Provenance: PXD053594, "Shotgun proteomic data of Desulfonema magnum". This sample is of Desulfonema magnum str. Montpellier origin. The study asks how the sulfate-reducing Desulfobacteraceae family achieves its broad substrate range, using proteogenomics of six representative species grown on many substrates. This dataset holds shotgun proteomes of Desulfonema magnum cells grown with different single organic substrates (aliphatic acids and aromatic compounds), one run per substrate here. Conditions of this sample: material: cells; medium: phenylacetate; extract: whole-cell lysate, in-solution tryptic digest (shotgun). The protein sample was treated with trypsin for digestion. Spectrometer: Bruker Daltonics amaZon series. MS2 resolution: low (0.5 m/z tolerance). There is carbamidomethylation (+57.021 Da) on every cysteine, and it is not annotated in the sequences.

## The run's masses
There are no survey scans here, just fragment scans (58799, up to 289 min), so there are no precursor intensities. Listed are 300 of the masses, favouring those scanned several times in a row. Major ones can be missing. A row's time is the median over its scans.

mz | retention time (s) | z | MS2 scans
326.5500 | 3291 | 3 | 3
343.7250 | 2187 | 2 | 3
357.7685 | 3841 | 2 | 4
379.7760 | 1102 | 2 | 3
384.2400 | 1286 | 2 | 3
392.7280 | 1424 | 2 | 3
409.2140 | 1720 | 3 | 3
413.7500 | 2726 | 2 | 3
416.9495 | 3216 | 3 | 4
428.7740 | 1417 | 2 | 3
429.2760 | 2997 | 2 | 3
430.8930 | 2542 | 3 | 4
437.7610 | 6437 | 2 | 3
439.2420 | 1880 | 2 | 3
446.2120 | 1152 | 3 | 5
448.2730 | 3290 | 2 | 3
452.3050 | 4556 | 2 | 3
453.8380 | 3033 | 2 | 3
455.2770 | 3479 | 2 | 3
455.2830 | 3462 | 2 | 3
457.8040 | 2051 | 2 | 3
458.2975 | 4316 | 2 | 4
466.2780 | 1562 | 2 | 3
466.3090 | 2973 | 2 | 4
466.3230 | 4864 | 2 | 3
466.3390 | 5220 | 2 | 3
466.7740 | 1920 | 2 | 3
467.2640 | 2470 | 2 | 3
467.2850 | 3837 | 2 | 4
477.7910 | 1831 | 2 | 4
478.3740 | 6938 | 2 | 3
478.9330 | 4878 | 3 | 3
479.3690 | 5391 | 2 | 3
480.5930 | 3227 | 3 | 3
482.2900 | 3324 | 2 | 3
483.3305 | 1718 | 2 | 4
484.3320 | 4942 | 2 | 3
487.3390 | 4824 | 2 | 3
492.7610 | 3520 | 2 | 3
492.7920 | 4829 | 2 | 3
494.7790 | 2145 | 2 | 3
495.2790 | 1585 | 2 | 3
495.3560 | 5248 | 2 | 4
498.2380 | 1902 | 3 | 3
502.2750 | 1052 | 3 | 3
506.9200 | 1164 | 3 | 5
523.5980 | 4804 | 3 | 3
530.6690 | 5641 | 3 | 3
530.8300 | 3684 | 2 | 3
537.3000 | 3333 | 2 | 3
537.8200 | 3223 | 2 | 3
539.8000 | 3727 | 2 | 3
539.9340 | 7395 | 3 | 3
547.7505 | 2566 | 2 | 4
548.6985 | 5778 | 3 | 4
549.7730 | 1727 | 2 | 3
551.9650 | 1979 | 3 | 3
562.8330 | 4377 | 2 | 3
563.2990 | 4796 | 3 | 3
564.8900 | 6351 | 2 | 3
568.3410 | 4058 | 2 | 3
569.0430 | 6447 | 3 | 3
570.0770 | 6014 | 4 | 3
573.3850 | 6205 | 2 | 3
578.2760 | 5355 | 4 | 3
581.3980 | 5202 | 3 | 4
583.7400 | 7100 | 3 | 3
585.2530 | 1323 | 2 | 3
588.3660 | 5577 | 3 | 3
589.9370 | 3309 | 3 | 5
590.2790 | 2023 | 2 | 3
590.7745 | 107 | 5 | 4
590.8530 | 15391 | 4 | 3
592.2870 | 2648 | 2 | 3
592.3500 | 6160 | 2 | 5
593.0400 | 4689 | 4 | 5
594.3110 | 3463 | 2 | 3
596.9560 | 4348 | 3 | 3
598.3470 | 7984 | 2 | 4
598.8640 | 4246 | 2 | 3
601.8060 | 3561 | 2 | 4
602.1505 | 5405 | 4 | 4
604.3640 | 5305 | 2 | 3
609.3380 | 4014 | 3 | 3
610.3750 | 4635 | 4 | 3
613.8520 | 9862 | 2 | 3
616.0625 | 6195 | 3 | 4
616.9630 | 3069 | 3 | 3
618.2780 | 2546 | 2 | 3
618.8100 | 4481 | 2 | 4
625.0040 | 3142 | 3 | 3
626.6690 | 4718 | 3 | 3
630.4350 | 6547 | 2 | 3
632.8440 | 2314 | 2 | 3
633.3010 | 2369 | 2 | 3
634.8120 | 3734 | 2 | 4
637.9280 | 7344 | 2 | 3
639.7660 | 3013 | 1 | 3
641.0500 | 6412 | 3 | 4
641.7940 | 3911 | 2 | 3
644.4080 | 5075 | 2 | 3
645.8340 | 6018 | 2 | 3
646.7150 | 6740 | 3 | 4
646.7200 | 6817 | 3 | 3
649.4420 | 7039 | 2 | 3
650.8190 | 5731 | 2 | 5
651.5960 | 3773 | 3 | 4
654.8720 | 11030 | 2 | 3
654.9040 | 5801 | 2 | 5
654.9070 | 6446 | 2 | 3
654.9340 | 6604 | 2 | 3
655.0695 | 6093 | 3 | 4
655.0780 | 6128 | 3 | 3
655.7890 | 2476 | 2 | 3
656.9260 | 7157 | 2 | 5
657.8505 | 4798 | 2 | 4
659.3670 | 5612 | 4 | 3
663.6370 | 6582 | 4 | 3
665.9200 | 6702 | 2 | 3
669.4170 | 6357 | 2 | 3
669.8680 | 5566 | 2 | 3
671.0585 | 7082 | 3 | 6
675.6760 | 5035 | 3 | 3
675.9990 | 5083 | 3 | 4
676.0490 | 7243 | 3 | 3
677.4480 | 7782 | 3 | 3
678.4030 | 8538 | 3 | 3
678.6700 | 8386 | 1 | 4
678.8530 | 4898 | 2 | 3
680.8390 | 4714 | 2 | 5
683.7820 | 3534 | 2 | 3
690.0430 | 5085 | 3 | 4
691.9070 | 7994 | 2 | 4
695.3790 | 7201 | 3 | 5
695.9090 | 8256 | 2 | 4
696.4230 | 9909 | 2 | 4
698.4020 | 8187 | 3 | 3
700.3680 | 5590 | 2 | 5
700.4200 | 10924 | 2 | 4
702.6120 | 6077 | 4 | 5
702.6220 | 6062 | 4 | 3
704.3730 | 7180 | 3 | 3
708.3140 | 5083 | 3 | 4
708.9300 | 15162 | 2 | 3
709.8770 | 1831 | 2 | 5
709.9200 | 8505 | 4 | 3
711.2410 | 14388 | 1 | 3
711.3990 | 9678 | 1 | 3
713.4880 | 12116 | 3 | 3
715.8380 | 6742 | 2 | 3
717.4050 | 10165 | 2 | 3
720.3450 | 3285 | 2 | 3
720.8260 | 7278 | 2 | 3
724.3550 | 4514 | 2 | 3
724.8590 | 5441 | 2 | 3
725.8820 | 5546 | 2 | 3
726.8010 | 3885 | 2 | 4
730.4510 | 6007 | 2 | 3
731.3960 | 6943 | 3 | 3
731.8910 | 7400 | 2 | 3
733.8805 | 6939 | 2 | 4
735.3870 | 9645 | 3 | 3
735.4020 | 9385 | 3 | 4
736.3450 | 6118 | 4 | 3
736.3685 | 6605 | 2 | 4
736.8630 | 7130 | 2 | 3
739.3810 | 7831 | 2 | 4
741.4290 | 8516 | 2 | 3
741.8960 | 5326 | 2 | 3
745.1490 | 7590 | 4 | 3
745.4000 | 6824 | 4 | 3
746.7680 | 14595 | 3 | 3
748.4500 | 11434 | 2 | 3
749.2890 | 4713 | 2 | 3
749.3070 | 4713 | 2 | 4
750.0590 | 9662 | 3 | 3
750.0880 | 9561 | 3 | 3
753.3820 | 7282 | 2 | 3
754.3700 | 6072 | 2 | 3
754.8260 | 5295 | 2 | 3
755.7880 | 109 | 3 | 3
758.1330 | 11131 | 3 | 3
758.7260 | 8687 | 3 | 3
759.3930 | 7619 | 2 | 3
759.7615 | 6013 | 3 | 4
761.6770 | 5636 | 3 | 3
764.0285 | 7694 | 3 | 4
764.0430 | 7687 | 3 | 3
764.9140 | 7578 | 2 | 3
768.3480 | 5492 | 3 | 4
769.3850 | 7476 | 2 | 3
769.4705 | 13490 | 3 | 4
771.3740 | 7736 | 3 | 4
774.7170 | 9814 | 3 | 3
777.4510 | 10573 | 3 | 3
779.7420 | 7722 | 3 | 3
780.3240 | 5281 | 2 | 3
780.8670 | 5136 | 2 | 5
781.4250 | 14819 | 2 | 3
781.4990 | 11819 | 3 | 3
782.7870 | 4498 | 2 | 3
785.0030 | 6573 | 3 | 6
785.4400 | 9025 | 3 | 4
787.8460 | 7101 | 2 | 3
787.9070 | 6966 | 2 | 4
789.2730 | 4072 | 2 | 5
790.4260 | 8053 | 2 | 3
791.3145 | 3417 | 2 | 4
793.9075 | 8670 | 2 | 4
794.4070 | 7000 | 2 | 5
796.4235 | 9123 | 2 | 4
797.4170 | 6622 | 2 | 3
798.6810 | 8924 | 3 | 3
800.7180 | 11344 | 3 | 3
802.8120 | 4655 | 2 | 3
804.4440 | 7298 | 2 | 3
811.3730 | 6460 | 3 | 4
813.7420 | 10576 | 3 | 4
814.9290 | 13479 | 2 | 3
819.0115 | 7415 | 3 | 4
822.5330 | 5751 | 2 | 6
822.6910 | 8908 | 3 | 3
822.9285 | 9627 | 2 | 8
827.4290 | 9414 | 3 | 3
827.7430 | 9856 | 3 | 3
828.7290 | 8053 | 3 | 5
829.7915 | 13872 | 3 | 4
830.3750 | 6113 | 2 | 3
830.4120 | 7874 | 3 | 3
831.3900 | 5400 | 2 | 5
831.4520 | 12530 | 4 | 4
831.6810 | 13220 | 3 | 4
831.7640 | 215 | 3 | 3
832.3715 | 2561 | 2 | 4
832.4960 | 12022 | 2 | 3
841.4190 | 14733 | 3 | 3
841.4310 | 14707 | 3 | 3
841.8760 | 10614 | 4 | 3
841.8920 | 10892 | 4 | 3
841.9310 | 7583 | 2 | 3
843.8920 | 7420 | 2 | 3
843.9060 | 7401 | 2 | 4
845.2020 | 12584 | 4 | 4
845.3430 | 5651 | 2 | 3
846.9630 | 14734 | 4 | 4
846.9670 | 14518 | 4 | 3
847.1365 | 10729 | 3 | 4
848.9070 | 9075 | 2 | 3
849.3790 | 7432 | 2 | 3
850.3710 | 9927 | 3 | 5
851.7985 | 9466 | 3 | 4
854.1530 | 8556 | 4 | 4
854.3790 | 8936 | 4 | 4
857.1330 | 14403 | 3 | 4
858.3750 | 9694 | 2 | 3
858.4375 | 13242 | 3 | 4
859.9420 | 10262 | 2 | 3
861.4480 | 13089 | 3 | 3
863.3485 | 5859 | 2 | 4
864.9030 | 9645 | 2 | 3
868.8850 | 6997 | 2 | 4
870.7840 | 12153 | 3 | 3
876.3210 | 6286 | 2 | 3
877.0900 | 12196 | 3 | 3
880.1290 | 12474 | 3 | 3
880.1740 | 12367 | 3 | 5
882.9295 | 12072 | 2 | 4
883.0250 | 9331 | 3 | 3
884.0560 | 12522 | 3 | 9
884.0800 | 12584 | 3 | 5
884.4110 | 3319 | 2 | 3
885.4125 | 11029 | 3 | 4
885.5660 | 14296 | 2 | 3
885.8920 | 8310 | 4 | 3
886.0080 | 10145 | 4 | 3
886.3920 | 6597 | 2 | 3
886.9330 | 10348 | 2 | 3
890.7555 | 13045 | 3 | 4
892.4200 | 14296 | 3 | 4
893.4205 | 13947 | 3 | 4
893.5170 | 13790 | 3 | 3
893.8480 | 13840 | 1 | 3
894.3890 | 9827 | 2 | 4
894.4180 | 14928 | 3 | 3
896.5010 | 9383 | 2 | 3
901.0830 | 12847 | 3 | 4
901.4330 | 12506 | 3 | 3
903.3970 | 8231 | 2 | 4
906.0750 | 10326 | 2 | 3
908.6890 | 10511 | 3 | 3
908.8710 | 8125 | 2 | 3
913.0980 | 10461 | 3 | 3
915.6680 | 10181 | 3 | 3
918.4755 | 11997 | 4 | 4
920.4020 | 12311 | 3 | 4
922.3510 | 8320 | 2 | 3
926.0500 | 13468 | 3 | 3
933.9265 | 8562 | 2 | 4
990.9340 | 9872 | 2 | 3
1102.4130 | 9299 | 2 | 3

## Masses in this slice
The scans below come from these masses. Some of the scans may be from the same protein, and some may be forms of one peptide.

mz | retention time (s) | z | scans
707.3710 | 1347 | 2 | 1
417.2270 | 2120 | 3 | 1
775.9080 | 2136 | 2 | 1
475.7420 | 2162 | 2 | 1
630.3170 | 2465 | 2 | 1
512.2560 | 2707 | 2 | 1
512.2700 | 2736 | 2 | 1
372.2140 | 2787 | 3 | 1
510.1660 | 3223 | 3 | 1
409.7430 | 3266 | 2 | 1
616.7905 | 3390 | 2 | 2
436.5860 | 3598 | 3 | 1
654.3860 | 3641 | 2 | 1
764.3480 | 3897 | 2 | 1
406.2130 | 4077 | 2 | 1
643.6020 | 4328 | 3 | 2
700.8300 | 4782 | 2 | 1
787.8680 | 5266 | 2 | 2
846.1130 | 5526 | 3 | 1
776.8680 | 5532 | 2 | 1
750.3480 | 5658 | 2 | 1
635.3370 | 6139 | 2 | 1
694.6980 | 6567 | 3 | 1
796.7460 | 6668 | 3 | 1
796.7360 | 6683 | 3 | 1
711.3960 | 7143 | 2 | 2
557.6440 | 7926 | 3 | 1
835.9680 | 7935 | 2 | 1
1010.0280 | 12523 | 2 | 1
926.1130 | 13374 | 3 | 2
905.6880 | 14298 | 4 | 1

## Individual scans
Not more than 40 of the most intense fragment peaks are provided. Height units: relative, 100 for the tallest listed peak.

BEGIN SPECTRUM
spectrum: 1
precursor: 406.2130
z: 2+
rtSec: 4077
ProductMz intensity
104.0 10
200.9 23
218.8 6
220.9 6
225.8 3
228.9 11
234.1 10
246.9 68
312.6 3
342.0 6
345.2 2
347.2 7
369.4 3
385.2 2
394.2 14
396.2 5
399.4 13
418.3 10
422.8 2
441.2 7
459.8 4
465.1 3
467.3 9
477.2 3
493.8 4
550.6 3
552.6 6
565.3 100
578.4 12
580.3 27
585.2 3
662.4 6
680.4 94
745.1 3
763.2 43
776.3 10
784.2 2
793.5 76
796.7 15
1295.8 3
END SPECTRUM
Ion assignments:
234.1	y2
347.2	y3
418.3	y4
565.3	y5
680.4	y6
246.9	b2
394.2	b3
465.1	b4
578.4	b5
200.9	y4-H2O 2+
662.4	y6-H2O
228.9	b2-H2O
Top candidate: MDFALSK (0.98)

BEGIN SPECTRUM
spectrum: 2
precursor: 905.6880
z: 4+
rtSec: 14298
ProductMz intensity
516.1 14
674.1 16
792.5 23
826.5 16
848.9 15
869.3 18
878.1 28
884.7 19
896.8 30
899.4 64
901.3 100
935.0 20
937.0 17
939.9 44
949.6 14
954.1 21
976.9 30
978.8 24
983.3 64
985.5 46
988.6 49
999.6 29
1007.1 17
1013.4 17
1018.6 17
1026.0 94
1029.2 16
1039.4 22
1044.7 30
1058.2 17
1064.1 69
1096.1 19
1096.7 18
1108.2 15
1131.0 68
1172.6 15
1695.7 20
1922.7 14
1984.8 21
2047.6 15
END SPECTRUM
Ion assignments:
878.1	y16 2+
985.5	y18 2+
1131.0	y21 2+
792.5	y22 3+
939.9	y26 3+
983.3	y27 3+
1026.0	y29 3+
1064.1	y30 3+
1695.7	y32 2+
674.1	b7
826.5	b16 2+ or y23 3+
1013.4	b10-H2O or y9-H2O
901.3	precursor-H2O 4+
Top candidate: MVTVDGAEVELTDGAYTIESIDAAHTIVASFEHK (0.90)

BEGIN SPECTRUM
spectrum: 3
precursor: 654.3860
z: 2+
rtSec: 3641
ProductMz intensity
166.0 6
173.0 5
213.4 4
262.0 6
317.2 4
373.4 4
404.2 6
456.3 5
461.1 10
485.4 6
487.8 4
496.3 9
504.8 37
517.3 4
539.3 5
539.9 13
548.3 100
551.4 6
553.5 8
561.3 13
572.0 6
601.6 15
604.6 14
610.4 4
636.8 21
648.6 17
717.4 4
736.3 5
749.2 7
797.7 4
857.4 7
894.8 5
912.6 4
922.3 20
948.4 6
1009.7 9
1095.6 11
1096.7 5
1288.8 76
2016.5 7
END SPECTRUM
Ion assignments:
262.0	y2
561.3	y5
797.7	y7
456.3	y8 2+
504.8	y9 2+
1095.6	y10
548.3	y10 2+
604.6	y11 2+
648.6	b6
539.3	y10-H2O 2+
1096.7	y10 isotope
Top candidate: VISPNHVVSLSR (0.99)

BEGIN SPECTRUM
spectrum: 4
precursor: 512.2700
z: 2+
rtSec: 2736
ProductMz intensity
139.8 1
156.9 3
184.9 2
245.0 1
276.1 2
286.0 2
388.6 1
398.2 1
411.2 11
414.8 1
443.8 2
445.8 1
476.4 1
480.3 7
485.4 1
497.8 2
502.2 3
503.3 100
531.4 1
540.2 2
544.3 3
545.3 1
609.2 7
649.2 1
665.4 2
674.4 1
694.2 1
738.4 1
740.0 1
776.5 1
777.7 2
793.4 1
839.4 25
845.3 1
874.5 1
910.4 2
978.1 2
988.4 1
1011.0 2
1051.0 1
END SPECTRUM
Ion assignments:
276.1	y2
480.3	y4
609.2	y5
839.4	y7
184.9	b2
286.0	b3
544.3	b5
411.2	y7-H2O 2+
503.3	precursor-H2O 2+
Top candidate: IATEEGFTR (0.99)

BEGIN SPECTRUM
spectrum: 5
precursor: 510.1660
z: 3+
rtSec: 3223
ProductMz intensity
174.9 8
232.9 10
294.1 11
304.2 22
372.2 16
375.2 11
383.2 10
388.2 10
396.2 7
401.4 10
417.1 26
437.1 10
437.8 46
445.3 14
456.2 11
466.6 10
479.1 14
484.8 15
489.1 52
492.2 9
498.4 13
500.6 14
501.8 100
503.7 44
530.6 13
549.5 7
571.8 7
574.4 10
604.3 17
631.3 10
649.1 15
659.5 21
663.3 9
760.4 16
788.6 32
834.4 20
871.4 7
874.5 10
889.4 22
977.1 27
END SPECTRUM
Ion assignments: none made
Top candidate: unknown

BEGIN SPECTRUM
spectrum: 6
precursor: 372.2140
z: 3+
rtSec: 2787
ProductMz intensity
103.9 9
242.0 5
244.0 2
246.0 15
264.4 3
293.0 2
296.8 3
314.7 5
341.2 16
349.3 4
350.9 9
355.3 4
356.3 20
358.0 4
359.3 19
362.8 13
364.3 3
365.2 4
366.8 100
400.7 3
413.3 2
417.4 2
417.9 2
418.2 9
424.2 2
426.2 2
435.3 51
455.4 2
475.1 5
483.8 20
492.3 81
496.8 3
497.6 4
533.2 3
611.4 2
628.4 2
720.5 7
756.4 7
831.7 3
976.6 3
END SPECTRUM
Ion assignments:
418.2	y3
628.4	y5
314.7	y5 2+
756.4	y6
435.3	y7 2+
492.3	y8 2+
246.0	b2
359.3	b3
244.0	b4 2+
349.3	b6 2+
413.3	b7 2+
341.2	b3-H2O
103.9	immonium M
Top candidate: MNLKPLQDR (0.99)

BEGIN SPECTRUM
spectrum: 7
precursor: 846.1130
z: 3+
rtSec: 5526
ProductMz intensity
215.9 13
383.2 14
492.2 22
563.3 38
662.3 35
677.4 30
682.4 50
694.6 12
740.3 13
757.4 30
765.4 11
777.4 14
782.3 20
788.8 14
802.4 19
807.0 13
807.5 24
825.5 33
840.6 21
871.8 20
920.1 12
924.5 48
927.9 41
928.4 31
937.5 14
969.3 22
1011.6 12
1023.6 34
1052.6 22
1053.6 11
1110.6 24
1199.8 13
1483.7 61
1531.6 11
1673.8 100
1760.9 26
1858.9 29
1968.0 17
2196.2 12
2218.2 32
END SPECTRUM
Ion assignments:
777.4	y7
924.5	y8
1023.6	y9
1483.7	y13
927.9	y16 2+
383.2	b3
682.4	b6
757.4	b13 2+
1858.9	b16
2218.2	b19
740.3	b19 3+
871.8	b15-H2O 2+
782.3	b21-H2O 3+
807.0	y14 2+ or b14 2+
840.6	precursor-H2O 3+
Top candidate: ILRPSDNKEPESFVFVQCAGSR (0.90)

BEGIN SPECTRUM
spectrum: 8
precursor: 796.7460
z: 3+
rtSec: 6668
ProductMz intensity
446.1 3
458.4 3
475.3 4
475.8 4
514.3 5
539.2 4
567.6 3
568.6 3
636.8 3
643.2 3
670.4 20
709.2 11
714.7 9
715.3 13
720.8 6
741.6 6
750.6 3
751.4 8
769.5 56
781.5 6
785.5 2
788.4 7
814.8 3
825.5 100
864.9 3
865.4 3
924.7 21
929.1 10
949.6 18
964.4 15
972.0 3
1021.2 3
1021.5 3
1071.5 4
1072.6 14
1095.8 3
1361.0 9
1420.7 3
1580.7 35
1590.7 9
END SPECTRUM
Ion assignments:
446.1	y4
949.6	y9
475.3	y9 2+
750.6	y14 2+
814.8	y15 2+
929.1	y17 2+
964.4	y18 2+
1021.2	y19 2+
1071.5	y20 2+
714.7	y20 3+
972.0	b18 2+
741.6	y14-H2O 2+
514.3	b5-H2O
788.4	b15-H2O 2+
709.2	y20-NH3 3+ or y20-H2O 3+
Top candidate: VFTLAEVEEVHGKPGAYDVSLK (0.99)

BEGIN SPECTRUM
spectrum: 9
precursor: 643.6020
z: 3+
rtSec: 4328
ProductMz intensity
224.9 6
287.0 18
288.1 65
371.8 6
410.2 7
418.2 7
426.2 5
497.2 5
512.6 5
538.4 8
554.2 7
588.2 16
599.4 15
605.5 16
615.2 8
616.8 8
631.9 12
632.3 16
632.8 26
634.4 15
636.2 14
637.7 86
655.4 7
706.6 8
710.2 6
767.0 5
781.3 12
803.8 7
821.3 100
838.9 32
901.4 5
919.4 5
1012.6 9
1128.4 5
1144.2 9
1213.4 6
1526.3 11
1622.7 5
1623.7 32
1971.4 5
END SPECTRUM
Ion assignments:
288.1	y2
588.2	y9 2+
781.3	y13 2+
838.9	y14 2+
605.5	y15 3+
554.2	b5
1128.4	b10
706.6	b12 2+
1526.3	b13
821.3	b14 2+
636.2	y5-H2O
599.4	y15-H2O 3+
1623.7	b14-H2O
224.9	a2
637.7	precursor-H2O 3+
Top candidate: DHDADAECTIFHNDIR (0.99)

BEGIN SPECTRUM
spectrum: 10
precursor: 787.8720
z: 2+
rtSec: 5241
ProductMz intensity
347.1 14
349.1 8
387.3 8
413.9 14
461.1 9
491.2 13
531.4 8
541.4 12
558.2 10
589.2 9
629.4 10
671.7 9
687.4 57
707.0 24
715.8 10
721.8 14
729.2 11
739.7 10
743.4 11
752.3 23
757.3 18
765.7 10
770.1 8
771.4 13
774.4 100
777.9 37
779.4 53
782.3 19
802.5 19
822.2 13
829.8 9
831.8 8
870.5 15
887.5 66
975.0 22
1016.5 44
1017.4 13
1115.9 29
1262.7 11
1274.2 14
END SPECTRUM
Ion assignments:
347.1	y3
687.4	y6
774.4	y7
887.5	y8
1016.5	y9
1262.7	y11
752.3	y14 2+
757.3	y7-NH3
743.4	y14-H2O 2+
541.4	b6-H2O
531.4	a6
870.5	b9-H2O or y8-NH3
1017.4	y9 isotope
Top candidate: APGSFVEISPQDAEK (0.99)

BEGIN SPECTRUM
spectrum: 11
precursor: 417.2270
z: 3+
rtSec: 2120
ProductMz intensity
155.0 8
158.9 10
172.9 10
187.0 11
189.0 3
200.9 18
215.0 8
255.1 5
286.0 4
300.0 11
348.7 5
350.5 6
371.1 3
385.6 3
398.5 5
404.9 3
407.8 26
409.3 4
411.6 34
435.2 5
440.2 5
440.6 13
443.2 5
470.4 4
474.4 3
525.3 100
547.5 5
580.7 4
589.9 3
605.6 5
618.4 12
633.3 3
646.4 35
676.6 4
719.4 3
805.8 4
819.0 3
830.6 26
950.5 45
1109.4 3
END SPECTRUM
Ion assignments:
404.9	y8 2+
440.6	y9 2+
950.5	y10
525.3	y11 2+
589.9	y12 2+
200.9	b2
300.0	b3
371.1	b4
580.7	y12-H2O 2+
172.9	a2
411.6	precursor-H2O 3+
Top candidate: AEVAAIGPAGEHK (0.99)

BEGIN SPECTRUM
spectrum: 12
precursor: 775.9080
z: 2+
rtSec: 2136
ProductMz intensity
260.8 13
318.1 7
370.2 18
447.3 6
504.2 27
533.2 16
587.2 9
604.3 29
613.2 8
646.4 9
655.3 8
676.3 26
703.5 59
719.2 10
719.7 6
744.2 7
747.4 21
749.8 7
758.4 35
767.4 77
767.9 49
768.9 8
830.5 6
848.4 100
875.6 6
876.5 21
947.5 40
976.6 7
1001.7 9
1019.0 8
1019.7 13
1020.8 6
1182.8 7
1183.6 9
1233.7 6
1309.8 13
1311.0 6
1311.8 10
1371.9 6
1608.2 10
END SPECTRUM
Ion assignments:
318.1	y3
447.3	y4
504.2	y5
676.3	y7
747.4	y8
848.4	y9
947.5	y10
1309.8	y13
655.3	y13 2+
719.2	y14 2+
370.2	b3
533.2	b4
604.3	b5
703.5	b6
875.6	b8
976.6	b9
1233.7	b12
830.5	y9-H2O
646.4	y13-H2O 2+
587.2	b5-NH3
1019.7	a10
767.9	precursor-NH3 2+
1311.0	y13 isotope
Top candidate: IKQYAVTATAGENGK (0.99)

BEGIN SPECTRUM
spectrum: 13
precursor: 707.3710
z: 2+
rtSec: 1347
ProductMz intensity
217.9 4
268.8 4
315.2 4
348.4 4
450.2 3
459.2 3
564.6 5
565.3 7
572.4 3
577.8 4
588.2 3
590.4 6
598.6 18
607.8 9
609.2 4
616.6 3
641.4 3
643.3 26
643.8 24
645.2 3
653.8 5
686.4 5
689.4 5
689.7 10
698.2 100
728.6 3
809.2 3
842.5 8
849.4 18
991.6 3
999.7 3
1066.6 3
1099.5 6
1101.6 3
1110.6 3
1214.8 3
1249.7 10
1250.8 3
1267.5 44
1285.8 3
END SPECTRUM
Ion assignments:
565.3	y5
842.5	y7
1099.5	y9
607.8	y10 2+
1285.8	y11
643.3	y11 2+
315.2	b3
572.4	b5
686.4	b6
849.4	b7
1267.5	b11
450.2	y4-H2O
1066.6	b9-NH3
1249.7	b11-H2O
598.6	b10 2+ or y10-H2O 2+
698.2	precursor-H2O 2+
1250.8	b11-H2O isotope
Top candidate: KADKENYPHIAK (0.99)

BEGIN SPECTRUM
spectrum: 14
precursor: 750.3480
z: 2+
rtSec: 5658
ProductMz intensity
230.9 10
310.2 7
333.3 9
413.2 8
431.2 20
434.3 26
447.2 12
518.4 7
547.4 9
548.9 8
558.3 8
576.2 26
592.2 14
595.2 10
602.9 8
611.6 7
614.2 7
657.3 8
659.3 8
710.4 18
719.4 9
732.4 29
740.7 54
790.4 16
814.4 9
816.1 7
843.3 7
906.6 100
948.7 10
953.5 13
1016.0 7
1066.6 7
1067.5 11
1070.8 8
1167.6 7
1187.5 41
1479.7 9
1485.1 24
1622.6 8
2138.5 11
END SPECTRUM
Ion assignments:
333.3	y3
434.3	y4
547.4	y5
710.4	y6
906.6	y8
657.3	y11 2+
431.2	b4
790.4	b7
953.5	b8
1066.6	b9
1167.6	b10
413.2	b4-H2O
576.2	b5-H2O
Top candidate: ADDEYPVYLTTGR (0.99)

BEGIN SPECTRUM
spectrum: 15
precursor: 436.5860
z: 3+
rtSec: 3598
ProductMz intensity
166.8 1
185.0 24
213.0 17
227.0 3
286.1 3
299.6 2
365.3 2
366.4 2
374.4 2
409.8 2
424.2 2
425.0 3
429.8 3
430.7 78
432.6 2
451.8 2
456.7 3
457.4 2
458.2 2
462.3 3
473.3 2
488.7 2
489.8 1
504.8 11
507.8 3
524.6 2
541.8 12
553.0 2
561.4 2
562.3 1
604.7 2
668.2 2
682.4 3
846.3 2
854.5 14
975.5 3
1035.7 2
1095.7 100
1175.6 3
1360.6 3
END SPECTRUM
Same neutral mass as scan 3, at another charge. Shared peaks include that scan's y8 2+, y9 2+ and y10.
Ion assignments:
462.3	y4
456.7	y8 2+
504.8	y9 2+
1095.7	y10
213.0	b2
846.3	b8
365.3	b7-H2O 2+
185.0	a2
430.7	precursor-H2O 3+
Top candidate: VISPNHVVSLSR (0.95)

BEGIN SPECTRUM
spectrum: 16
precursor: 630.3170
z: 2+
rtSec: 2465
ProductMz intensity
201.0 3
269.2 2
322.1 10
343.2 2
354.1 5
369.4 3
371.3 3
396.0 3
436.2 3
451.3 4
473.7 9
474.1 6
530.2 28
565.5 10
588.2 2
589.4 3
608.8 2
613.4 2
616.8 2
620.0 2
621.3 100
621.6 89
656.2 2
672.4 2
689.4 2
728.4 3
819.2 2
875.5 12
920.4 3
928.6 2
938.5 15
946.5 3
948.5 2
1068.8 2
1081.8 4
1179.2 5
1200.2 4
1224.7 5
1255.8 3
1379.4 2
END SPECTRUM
Ion assignments:
322.1	y2
451.3	y3
689.4	y5
875.5	y7
946.5	y8
473.7	y8 2+
530.2	y9 2+
565.5	y10 2+
201.0	b2
938.5	b9
920.4	b9-H2O
621.3	precursor-H2O 2+
Top candidate: EAIAGETHEFR (0.99)

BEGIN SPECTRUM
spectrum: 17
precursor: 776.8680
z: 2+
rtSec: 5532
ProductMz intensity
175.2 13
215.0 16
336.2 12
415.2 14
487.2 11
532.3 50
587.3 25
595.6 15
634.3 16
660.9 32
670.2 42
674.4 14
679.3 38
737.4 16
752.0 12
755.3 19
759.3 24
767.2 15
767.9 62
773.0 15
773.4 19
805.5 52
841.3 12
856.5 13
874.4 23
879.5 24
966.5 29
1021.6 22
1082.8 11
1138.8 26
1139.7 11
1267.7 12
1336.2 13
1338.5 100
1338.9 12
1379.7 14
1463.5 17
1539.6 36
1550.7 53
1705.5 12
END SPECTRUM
Ion assignments:
175.2	y1
532.3	y4
679.3	y5
879.5	y7
966.5	y8
1138.8	y10
1267.7	y11
634.3	y11 2+
1338.5	y12
670.2	y12 2+
215.0	b2
415.2	b4
587.3	b6
674.4	b7
773.4	b8
874.4	b9
1021.6	b10
660.9	y12-H2O 2+
755.3	b8-H2O
856.5	b9-H2O
767.9	precursor-H2O 2+
1139.7	y10 isotope
Top candidate: TLAEGDSVTFEVER (0.99)

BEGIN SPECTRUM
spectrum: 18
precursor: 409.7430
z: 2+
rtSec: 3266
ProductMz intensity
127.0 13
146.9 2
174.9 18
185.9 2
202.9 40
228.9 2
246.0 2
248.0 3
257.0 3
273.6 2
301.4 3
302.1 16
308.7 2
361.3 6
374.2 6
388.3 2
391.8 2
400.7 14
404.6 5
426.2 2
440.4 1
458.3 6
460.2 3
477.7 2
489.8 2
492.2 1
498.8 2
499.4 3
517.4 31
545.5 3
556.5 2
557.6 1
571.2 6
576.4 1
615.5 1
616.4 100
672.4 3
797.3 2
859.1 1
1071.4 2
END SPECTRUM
Ion assignments:
248.0	y2
361.3	y3
460.2	y4
517.4	y5
616.4	y6
374.2	y7 2+
202.9	b2
302.1	b3
458.3	b5
571.2	b6
672.4	b7
499.4	y5-H2O
174.9	a2
400.7	precursor-H2O 2+
Top candidate: AMVGVLTK (0.99)

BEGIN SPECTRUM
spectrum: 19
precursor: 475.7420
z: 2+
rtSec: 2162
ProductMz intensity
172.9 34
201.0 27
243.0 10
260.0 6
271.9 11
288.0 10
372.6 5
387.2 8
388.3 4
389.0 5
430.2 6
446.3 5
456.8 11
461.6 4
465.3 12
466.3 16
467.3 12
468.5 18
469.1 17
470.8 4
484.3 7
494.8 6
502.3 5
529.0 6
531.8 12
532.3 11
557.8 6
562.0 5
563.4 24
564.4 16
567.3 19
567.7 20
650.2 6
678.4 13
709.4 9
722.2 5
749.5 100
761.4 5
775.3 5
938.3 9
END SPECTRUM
Ion assignments:
563.4	y5
678.4	y6
749.5	y7
387.2	b4
484.3	b5
Top candidate: TVADPYAGR as its M+1 isotope (0.99)

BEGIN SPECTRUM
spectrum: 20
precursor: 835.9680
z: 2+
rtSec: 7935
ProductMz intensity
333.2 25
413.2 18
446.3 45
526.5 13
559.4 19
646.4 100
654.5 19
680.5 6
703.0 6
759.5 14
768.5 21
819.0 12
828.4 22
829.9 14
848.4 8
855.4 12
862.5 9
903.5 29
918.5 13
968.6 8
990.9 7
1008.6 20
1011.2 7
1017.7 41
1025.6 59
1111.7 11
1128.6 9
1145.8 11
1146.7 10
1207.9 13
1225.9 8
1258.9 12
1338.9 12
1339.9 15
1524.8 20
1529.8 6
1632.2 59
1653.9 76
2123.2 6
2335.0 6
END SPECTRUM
Ion assignments:
333.2	y3
446.3	y4
559.4	y5
646.4	y6
759.5	y7
903.5	y9
1017.7	y10
1145.8	y11
1258.9	y12
413.2	b4
526.5	b5
654.5	b6
768.5	b7
855.4	b8
1025.6	b10
1225.9	b12
1338.9	b13
1524.8	b15
1128.6	y11-NH3
1008.6	b10-NH3
1207.9	b12-H2O
Top candidate: AVEILQNSGISILDAK (0.99)

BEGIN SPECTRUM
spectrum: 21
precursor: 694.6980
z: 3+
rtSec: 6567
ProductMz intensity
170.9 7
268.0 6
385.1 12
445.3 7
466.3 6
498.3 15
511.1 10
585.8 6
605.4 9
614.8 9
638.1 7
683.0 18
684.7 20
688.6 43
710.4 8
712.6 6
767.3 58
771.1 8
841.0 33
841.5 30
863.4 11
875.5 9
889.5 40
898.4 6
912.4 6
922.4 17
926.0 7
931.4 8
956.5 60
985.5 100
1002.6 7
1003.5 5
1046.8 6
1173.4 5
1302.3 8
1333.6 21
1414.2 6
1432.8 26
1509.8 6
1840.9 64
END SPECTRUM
Ion assignments:
445.3	y4
511.1	y9 2+
1333.6	y12
1432.8	y13
767.3	y14 2+
841.0	y15 2+
1840.9	y16
614.8	y16 3+
956.5	y17 2+
985.5	y18 2+
170.9	b2
1002.6	y9-H2O
385.1	b4-NH3
931.4	b9-H2O
466.3	b9-H2O 2+
688.6	precursor-H2O 3+
Top candidate: IGACFTVAEITESEEIGKK (0.99)

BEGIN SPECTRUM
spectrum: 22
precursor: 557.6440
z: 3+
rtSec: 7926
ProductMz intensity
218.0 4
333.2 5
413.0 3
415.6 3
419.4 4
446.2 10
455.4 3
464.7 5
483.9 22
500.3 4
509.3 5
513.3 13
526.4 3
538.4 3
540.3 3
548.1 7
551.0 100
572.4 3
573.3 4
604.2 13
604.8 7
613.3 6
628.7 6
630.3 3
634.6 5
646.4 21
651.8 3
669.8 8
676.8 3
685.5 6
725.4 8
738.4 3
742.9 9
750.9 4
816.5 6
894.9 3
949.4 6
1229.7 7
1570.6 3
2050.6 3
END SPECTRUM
The same neutral mass as scan 20, in a different charge state and at about the same time. The peaks in common include that scan's b5, y3, y4 and y6.
Ion assignments:
218.0	y2
333.2	y3
446.2	y4
646.4	y6
816.5	y8
573.3	y11 2+
630.3	y12 2+
750.9	y14 2+
526.4	b5
513.3	b10 2+
613.3	b12 2+
669.8	b13 2+
500.3	y10-H2O 2+
419.4	b8-H2O 2+
604.2	b12-H2O 2+
Top candidate: AVEILQNSGISILDAK (0.99)

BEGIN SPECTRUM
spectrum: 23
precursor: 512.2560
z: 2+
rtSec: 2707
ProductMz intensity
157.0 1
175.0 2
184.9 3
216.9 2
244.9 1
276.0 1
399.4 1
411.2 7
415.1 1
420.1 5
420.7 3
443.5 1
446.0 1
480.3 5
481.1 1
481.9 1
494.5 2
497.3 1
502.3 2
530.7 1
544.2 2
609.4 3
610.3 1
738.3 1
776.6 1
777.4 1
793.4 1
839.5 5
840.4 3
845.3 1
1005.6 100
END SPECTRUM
The same precursor as scan 4 and at about the same time. The peaks in common include scan 4's b2, b5, y4, y5 and y7.
Ion assignments:
480.3	y4
609.4	y5
839.5	y7
420.1	y7 2+
184.9	b2
544.2	b5
411.2	y7-H2O 2+
610.3	y5 isotope
840.4	y7 isotope
Top candidate: IATEEGFTR (0.99)

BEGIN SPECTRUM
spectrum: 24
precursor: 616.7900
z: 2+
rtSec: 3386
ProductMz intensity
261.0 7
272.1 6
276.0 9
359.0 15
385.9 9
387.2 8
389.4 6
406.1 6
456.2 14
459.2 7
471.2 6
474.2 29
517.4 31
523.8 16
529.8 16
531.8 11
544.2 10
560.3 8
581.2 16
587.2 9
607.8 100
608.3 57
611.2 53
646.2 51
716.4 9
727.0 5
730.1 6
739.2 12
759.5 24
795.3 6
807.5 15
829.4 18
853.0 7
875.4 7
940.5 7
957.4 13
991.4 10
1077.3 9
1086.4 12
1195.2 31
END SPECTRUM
Ion assignments:
276.0	y2
517.4	y4
646.2	y5
759.5	y6
359.0	b4
474.2	b5
587.2	b6
716.4	b7
829.4	b8
957.4	b9
1086.4	b10
387.2	y3-NH3
529.8	y9-H2O 2+
456.2	b5-H2O
940.5	b9-NH3
607.8	precursor-H2O 2+
Top candidate: VGSDDIELQEK (0.99)

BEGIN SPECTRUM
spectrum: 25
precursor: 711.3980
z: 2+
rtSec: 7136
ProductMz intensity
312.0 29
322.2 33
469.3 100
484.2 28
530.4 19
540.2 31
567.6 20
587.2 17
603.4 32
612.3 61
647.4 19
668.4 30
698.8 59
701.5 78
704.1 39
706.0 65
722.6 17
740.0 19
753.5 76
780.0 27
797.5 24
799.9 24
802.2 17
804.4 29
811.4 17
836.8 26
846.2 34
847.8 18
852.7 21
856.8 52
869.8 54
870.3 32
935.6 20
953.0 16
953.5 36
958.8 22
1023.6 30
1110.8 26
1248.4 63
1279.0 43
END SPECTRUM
Ion assignments:
322.2	y2
469.3	y3
753.5	y6
1023.6	y9
612.3	y11 2+
797.5	b8
953.5	b10
935.6	b10-H2O
Top candidate: VVISGNVQGVFFR (0.99)

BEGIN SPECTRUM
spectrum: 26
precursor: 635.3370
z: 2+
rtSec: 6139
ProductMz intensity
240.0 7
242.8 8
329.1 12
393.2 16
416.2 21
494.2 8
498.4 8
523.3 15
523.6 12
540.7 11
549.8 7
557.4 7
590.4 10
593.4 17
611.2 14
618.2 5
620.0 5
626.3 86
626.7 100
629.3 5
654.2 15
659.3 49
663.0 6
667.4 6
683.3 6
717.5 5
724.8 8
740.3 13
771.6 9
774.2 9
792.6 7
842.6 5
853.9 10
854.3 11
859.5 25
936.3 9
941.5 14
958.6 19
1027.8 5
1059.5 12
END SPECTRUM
Ion assignments:
329.1	y3
416.2	y4
659.3	y6
859.5	y8
958.6	y9
523.3	y10 2+
498.4	b5
611.2	b6
740.3	b7
854.3	b8
941.5	b9
393.2	b4-H2O
593.4	b6-H2O
626.7	precursor-H2O 2+
Top candidate: (-17.03)-QISVSIENSPGR (0.99)

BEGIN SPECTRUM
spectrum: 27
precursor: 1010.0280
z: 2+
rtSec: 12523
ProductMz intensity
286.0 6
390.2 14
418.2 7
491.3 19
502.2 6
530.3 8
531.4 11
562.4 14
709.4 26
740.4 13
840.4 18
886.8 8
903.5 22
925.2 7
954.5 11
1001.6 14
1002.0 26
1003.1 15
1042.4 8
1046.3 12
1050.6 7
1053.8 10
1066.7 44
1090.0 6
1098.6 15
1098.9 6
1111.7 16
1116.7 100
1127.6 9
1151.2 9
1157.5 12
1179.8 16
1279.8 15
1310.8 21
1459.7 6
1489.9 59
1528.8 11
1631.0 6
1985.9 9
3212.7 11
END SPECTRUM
Ion assignments:
390.2	y3
491.3	y4
562.4	y5
709.4	y6
840.4	y7
1116.7	y9
1279.8	y10
1489.9	y12
925.2	y15 2+
530.3	b5
740.4	b7
903.5	b8
1066.7	b9
1179.8	b10
1310.8	b11
1528.8	b13
1098.6	y9-H2O
502.2	a5
Top candidate: LGMLDPLYYLMFATNEK (0.99)

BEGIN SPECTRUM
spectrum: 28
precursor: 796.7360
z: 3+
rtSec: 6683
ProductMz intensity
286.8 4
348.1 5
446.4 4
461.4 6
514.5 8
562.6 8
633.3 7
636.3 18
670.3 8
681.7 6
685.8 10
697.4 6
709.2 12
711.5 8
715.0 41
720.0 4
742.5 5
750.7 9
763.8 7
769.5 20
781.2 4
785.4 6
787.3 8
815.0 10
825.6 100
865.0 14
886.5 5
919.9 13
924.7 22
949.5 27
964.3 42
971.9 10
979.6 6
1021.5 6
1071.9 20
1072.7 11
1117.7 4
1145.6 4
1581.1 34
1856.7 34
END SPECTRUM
The same precursor as scan 8 and at about the same time. Shared peaks include scan 8's b18 2+, y4, y9, y14 2+, y15 2+, y18 2+, y20 2+ and y20 3+.
Ion assignments:
446.4	y4
949.5	y9
636.3	y12 2+
685.8	y13 2+
750.7	y14 2+
815.0	y15 2+
1856.7	y17
964.3	y18 2+
1071.9	y20 2+
715.0	y20 3+
763.8	y21 3+
348.1	b3
461.4	b4
1117.7	b10
971.9	b18 2+
919.9	y17-H2O 2+
711.5	b13-H2O 2+
633.3	a6
709.2	y20-NH3 3+ or y20-H2O 3+
Top candidate: VFTLAEVEEVHGKPGAYDVSLK (0.99)

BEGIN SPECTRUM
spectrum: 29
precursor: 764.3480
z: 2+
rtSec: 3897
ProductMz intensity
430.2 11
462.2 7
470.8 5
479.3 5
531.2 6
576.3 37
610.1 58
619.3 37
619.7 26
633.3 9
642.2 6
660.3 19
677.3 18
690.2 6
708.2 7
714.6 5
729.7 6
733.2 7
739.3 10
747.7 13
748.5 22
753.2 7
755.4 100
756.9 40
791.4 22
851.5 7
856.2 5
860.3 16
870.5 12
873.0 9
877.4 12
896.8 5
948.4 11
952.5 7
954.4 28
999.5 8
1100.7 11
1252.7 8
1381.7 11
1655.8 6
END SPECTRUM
Ion assignments:
462.2	y4
576.3	y5
677.3	y6
748.5	y7
877.4	y8
948.4	y9
479.3	b4
851.5	b8
952.5	b9
1252.7	b12
1381.7	b13
660.3	y6-NH3
860.3	y8-NH3
430.2	y8-H2O 2+
633.3	b6-H2O
755.4	precursor-H2O 2+
Top candidate: MFAETAEATNSVEK (0.99)

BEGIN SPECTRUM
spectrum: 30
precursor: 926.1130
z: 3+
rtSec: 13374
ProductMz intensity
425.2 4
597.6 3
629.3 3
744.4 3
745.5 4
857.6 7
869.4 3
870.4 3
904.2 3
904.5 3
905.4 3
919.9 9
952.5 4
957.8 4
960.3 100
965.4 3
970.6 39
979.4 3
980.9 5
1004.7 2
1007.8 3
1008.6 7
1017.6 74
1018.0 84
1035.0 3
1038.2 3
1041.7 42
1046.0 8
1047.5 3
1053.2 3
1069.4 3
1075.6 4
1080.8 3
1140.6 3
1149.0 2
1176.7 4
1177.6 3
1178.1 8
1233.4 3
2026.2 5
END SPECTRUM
Ion assignments:
425.2	y3
629.3	y5
970.6	y8
1041.7	y9
904.2	b17 2+
960.3	b18 2+
1176.7	b22 2+
952.5	y8-H2O
919.9	precursor-H2O 3+
Top candidate: LEYAPIGFGDDLPYAIALLDFGDYK (0.90)

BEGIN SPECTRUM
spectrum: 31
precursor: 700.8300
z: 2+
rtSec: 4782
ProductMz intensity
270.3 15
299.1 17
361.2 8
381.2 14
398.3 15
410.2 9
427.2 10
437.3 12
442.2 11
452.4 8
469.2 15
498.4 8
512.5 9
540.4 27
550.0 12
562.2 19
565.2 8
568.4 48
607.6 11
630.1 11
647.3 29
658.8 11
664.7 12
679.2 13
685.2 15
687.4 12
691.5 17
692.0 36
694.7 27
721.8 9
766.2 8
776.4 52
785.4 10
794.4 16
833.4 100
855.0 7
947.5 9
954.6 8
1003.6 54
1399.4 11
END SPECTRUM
Ion assignments:
679.2	y5
776.4	y6
833.4	y7
1003.6	y9
299.1	b4
398.3	b5
568.4	b7
437.3	b6-H2O
540.4	a7
692.0	precursor-H2O 2+
Top candidate: VGAAVGIGPDMEER (0.90)

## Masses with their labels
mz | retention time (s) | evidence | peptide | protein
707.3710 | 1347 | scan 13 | KADKENYPHIAK | Rubrerythrin domain-containing protein (A0A975GKX8)
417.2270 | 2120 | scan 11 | AEVAAIGPAGEHK | bamB
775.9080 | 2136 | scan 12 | IKQYAVTATAGENGK | Bacterial repeat domain-containing protein (A0A975BXQ6)
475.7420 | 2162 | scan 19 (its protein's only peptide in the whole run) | TVADPYAGR as its M+1 isotope | fusA2 (rests on one peptide)
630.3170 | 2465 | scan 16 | EAIAGETHEFR | Rubrerythrin domain-containing protein (A0A975GKX8)
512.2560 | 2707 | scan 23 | IATEEGFTR | rbr1
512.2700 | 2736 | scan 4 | IATEEGFTR | rbr1
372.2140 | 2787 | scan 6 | MNLKPLQDR | groS
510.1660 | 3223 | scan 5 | unknown | -
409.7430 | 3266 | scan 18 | AMVGVLTK | hcrB
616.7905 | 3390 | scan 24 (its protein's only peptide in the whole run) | VGSDDIELQEK | Methyltransferase, TsaA-like (A0A975BWT1) (rests on one peptide)
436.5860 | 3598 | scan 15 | VISPNHVVSLSR | hcrB
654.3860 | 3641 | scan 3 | VISPNHVVSLSR | hcrB
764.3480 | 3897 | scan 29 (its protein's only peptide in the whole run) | MFAETAEATNSVEK | Formate dehydrogenase family protein (A0A975BHH9) (rests on one peptide)
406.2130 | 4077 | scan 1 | MDFALSK | acdA1
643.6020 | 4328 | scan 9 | DHDADAECTIFHNDIR | bamE
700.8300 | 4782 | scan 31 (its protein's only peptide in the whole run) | VGAAVGIGPDMEER | guaB (rests on one peptide)
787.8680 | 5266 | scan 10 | APGSFVEISPQDAEK | nitrate reductase (cytochrome) (A0A975BKU2)
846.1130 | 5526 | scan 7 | ILRPSDNKEPESFVFVQCAGSR | qmoA
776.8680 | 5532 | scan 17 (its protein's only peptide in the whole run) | TLAEGDSVTFEVER | cspA3 (rests on one peptide)
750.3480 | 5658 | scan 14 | ADDEYPVYLTTGR | nitrate reductase (cytochrome) (A0A975BKU2)
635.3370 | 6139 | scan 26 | (-17.03)-QISVSIENSPGR | ACT domain-containing protein (A0A975BJN9)
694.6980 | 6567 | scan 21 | IGACFTVAEITESEEIGKK | hcrB
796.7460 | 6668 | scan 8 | VFTLAEVEEVHGKPGAYDVSLK | qmoA
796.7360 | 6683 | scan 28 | VFTLAEVEEVHGKPGAYDVSLK | qmoA
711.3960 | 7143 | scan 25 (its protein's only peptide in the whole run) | VVISGNVQGVFFR | acyP (rests on one peptide)
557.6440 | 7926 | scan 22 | AVEILQNSGISILDAK | ACT domain-containing protein (A0A975BJN9)
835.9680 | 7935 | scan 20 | AVEILQNSGISILDAK | ACT domain-containing protein (A0A975BJN9)
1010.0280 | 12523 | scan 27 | LGMLDPLYYLMFATNEK | bamB
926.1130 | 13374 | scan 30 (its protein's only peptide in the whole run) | LEYAPIGFGDDLPYAIALLDFGDYK | DUF35 (A0A975GPZ0) (rests on one peptide)
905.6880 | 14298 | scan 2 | MVTVDGAEVELTDGAYTIESIDAAHTIVASFEHK | Bacterial repeat domain-containing protein (A0A975BXQ6)

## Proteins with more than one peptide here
- Scans 2 and 12: 2 peptides of Bacterial repeat domain-containing protein (dnm_093440, A0A975BXQ6). These scans cover residues 341-355 and 553-586 of its 700 residues.
- Scans 3, 15, 18 and 21: 3 peptides of 4-hydroxybenzoyl-CoA reductase, beta subunit (hcrB, A0A975BX01). These scans cover residues 45-56, 72-90 and 272-279 of its 293 residues.
- Scans 7, 8 and 28: 2 peptides of Quinone interacting membrane bound oxidoreductase, subunit A (qmoA, A0A975BUM0). These scans cover residues 76-97 and 232-253 of its 418 residues.
- Scans 10 and 14: 2 peptides of nitrate reductase (cytochrome) (dnm_034450, A0A975BKU2). These scans cover residues 421-433 and 454-468 of its 540 residues.
- Scans 11 and 27: 2 peptides of Tungsten-containing aldehyde:ferredoxin oxidoreductase (bamB, A0A975BT57). These scans cover residues 159-171 and 439-455 of its 656 residues.
- Scans 13 and 16: 2 peptides of Rubrerythrin domain-containing protein (dnm_009940, A0A975GKX8). These scans cover residues 164-175 and 207-217 of its 301 residues.
- Scans 20, 22 and 26: 2 peptides of ACT domain-containing protein (dnm_025920, A0A975BJN9). These scans cover residues 6-17 and 124-139 of its 148 residues.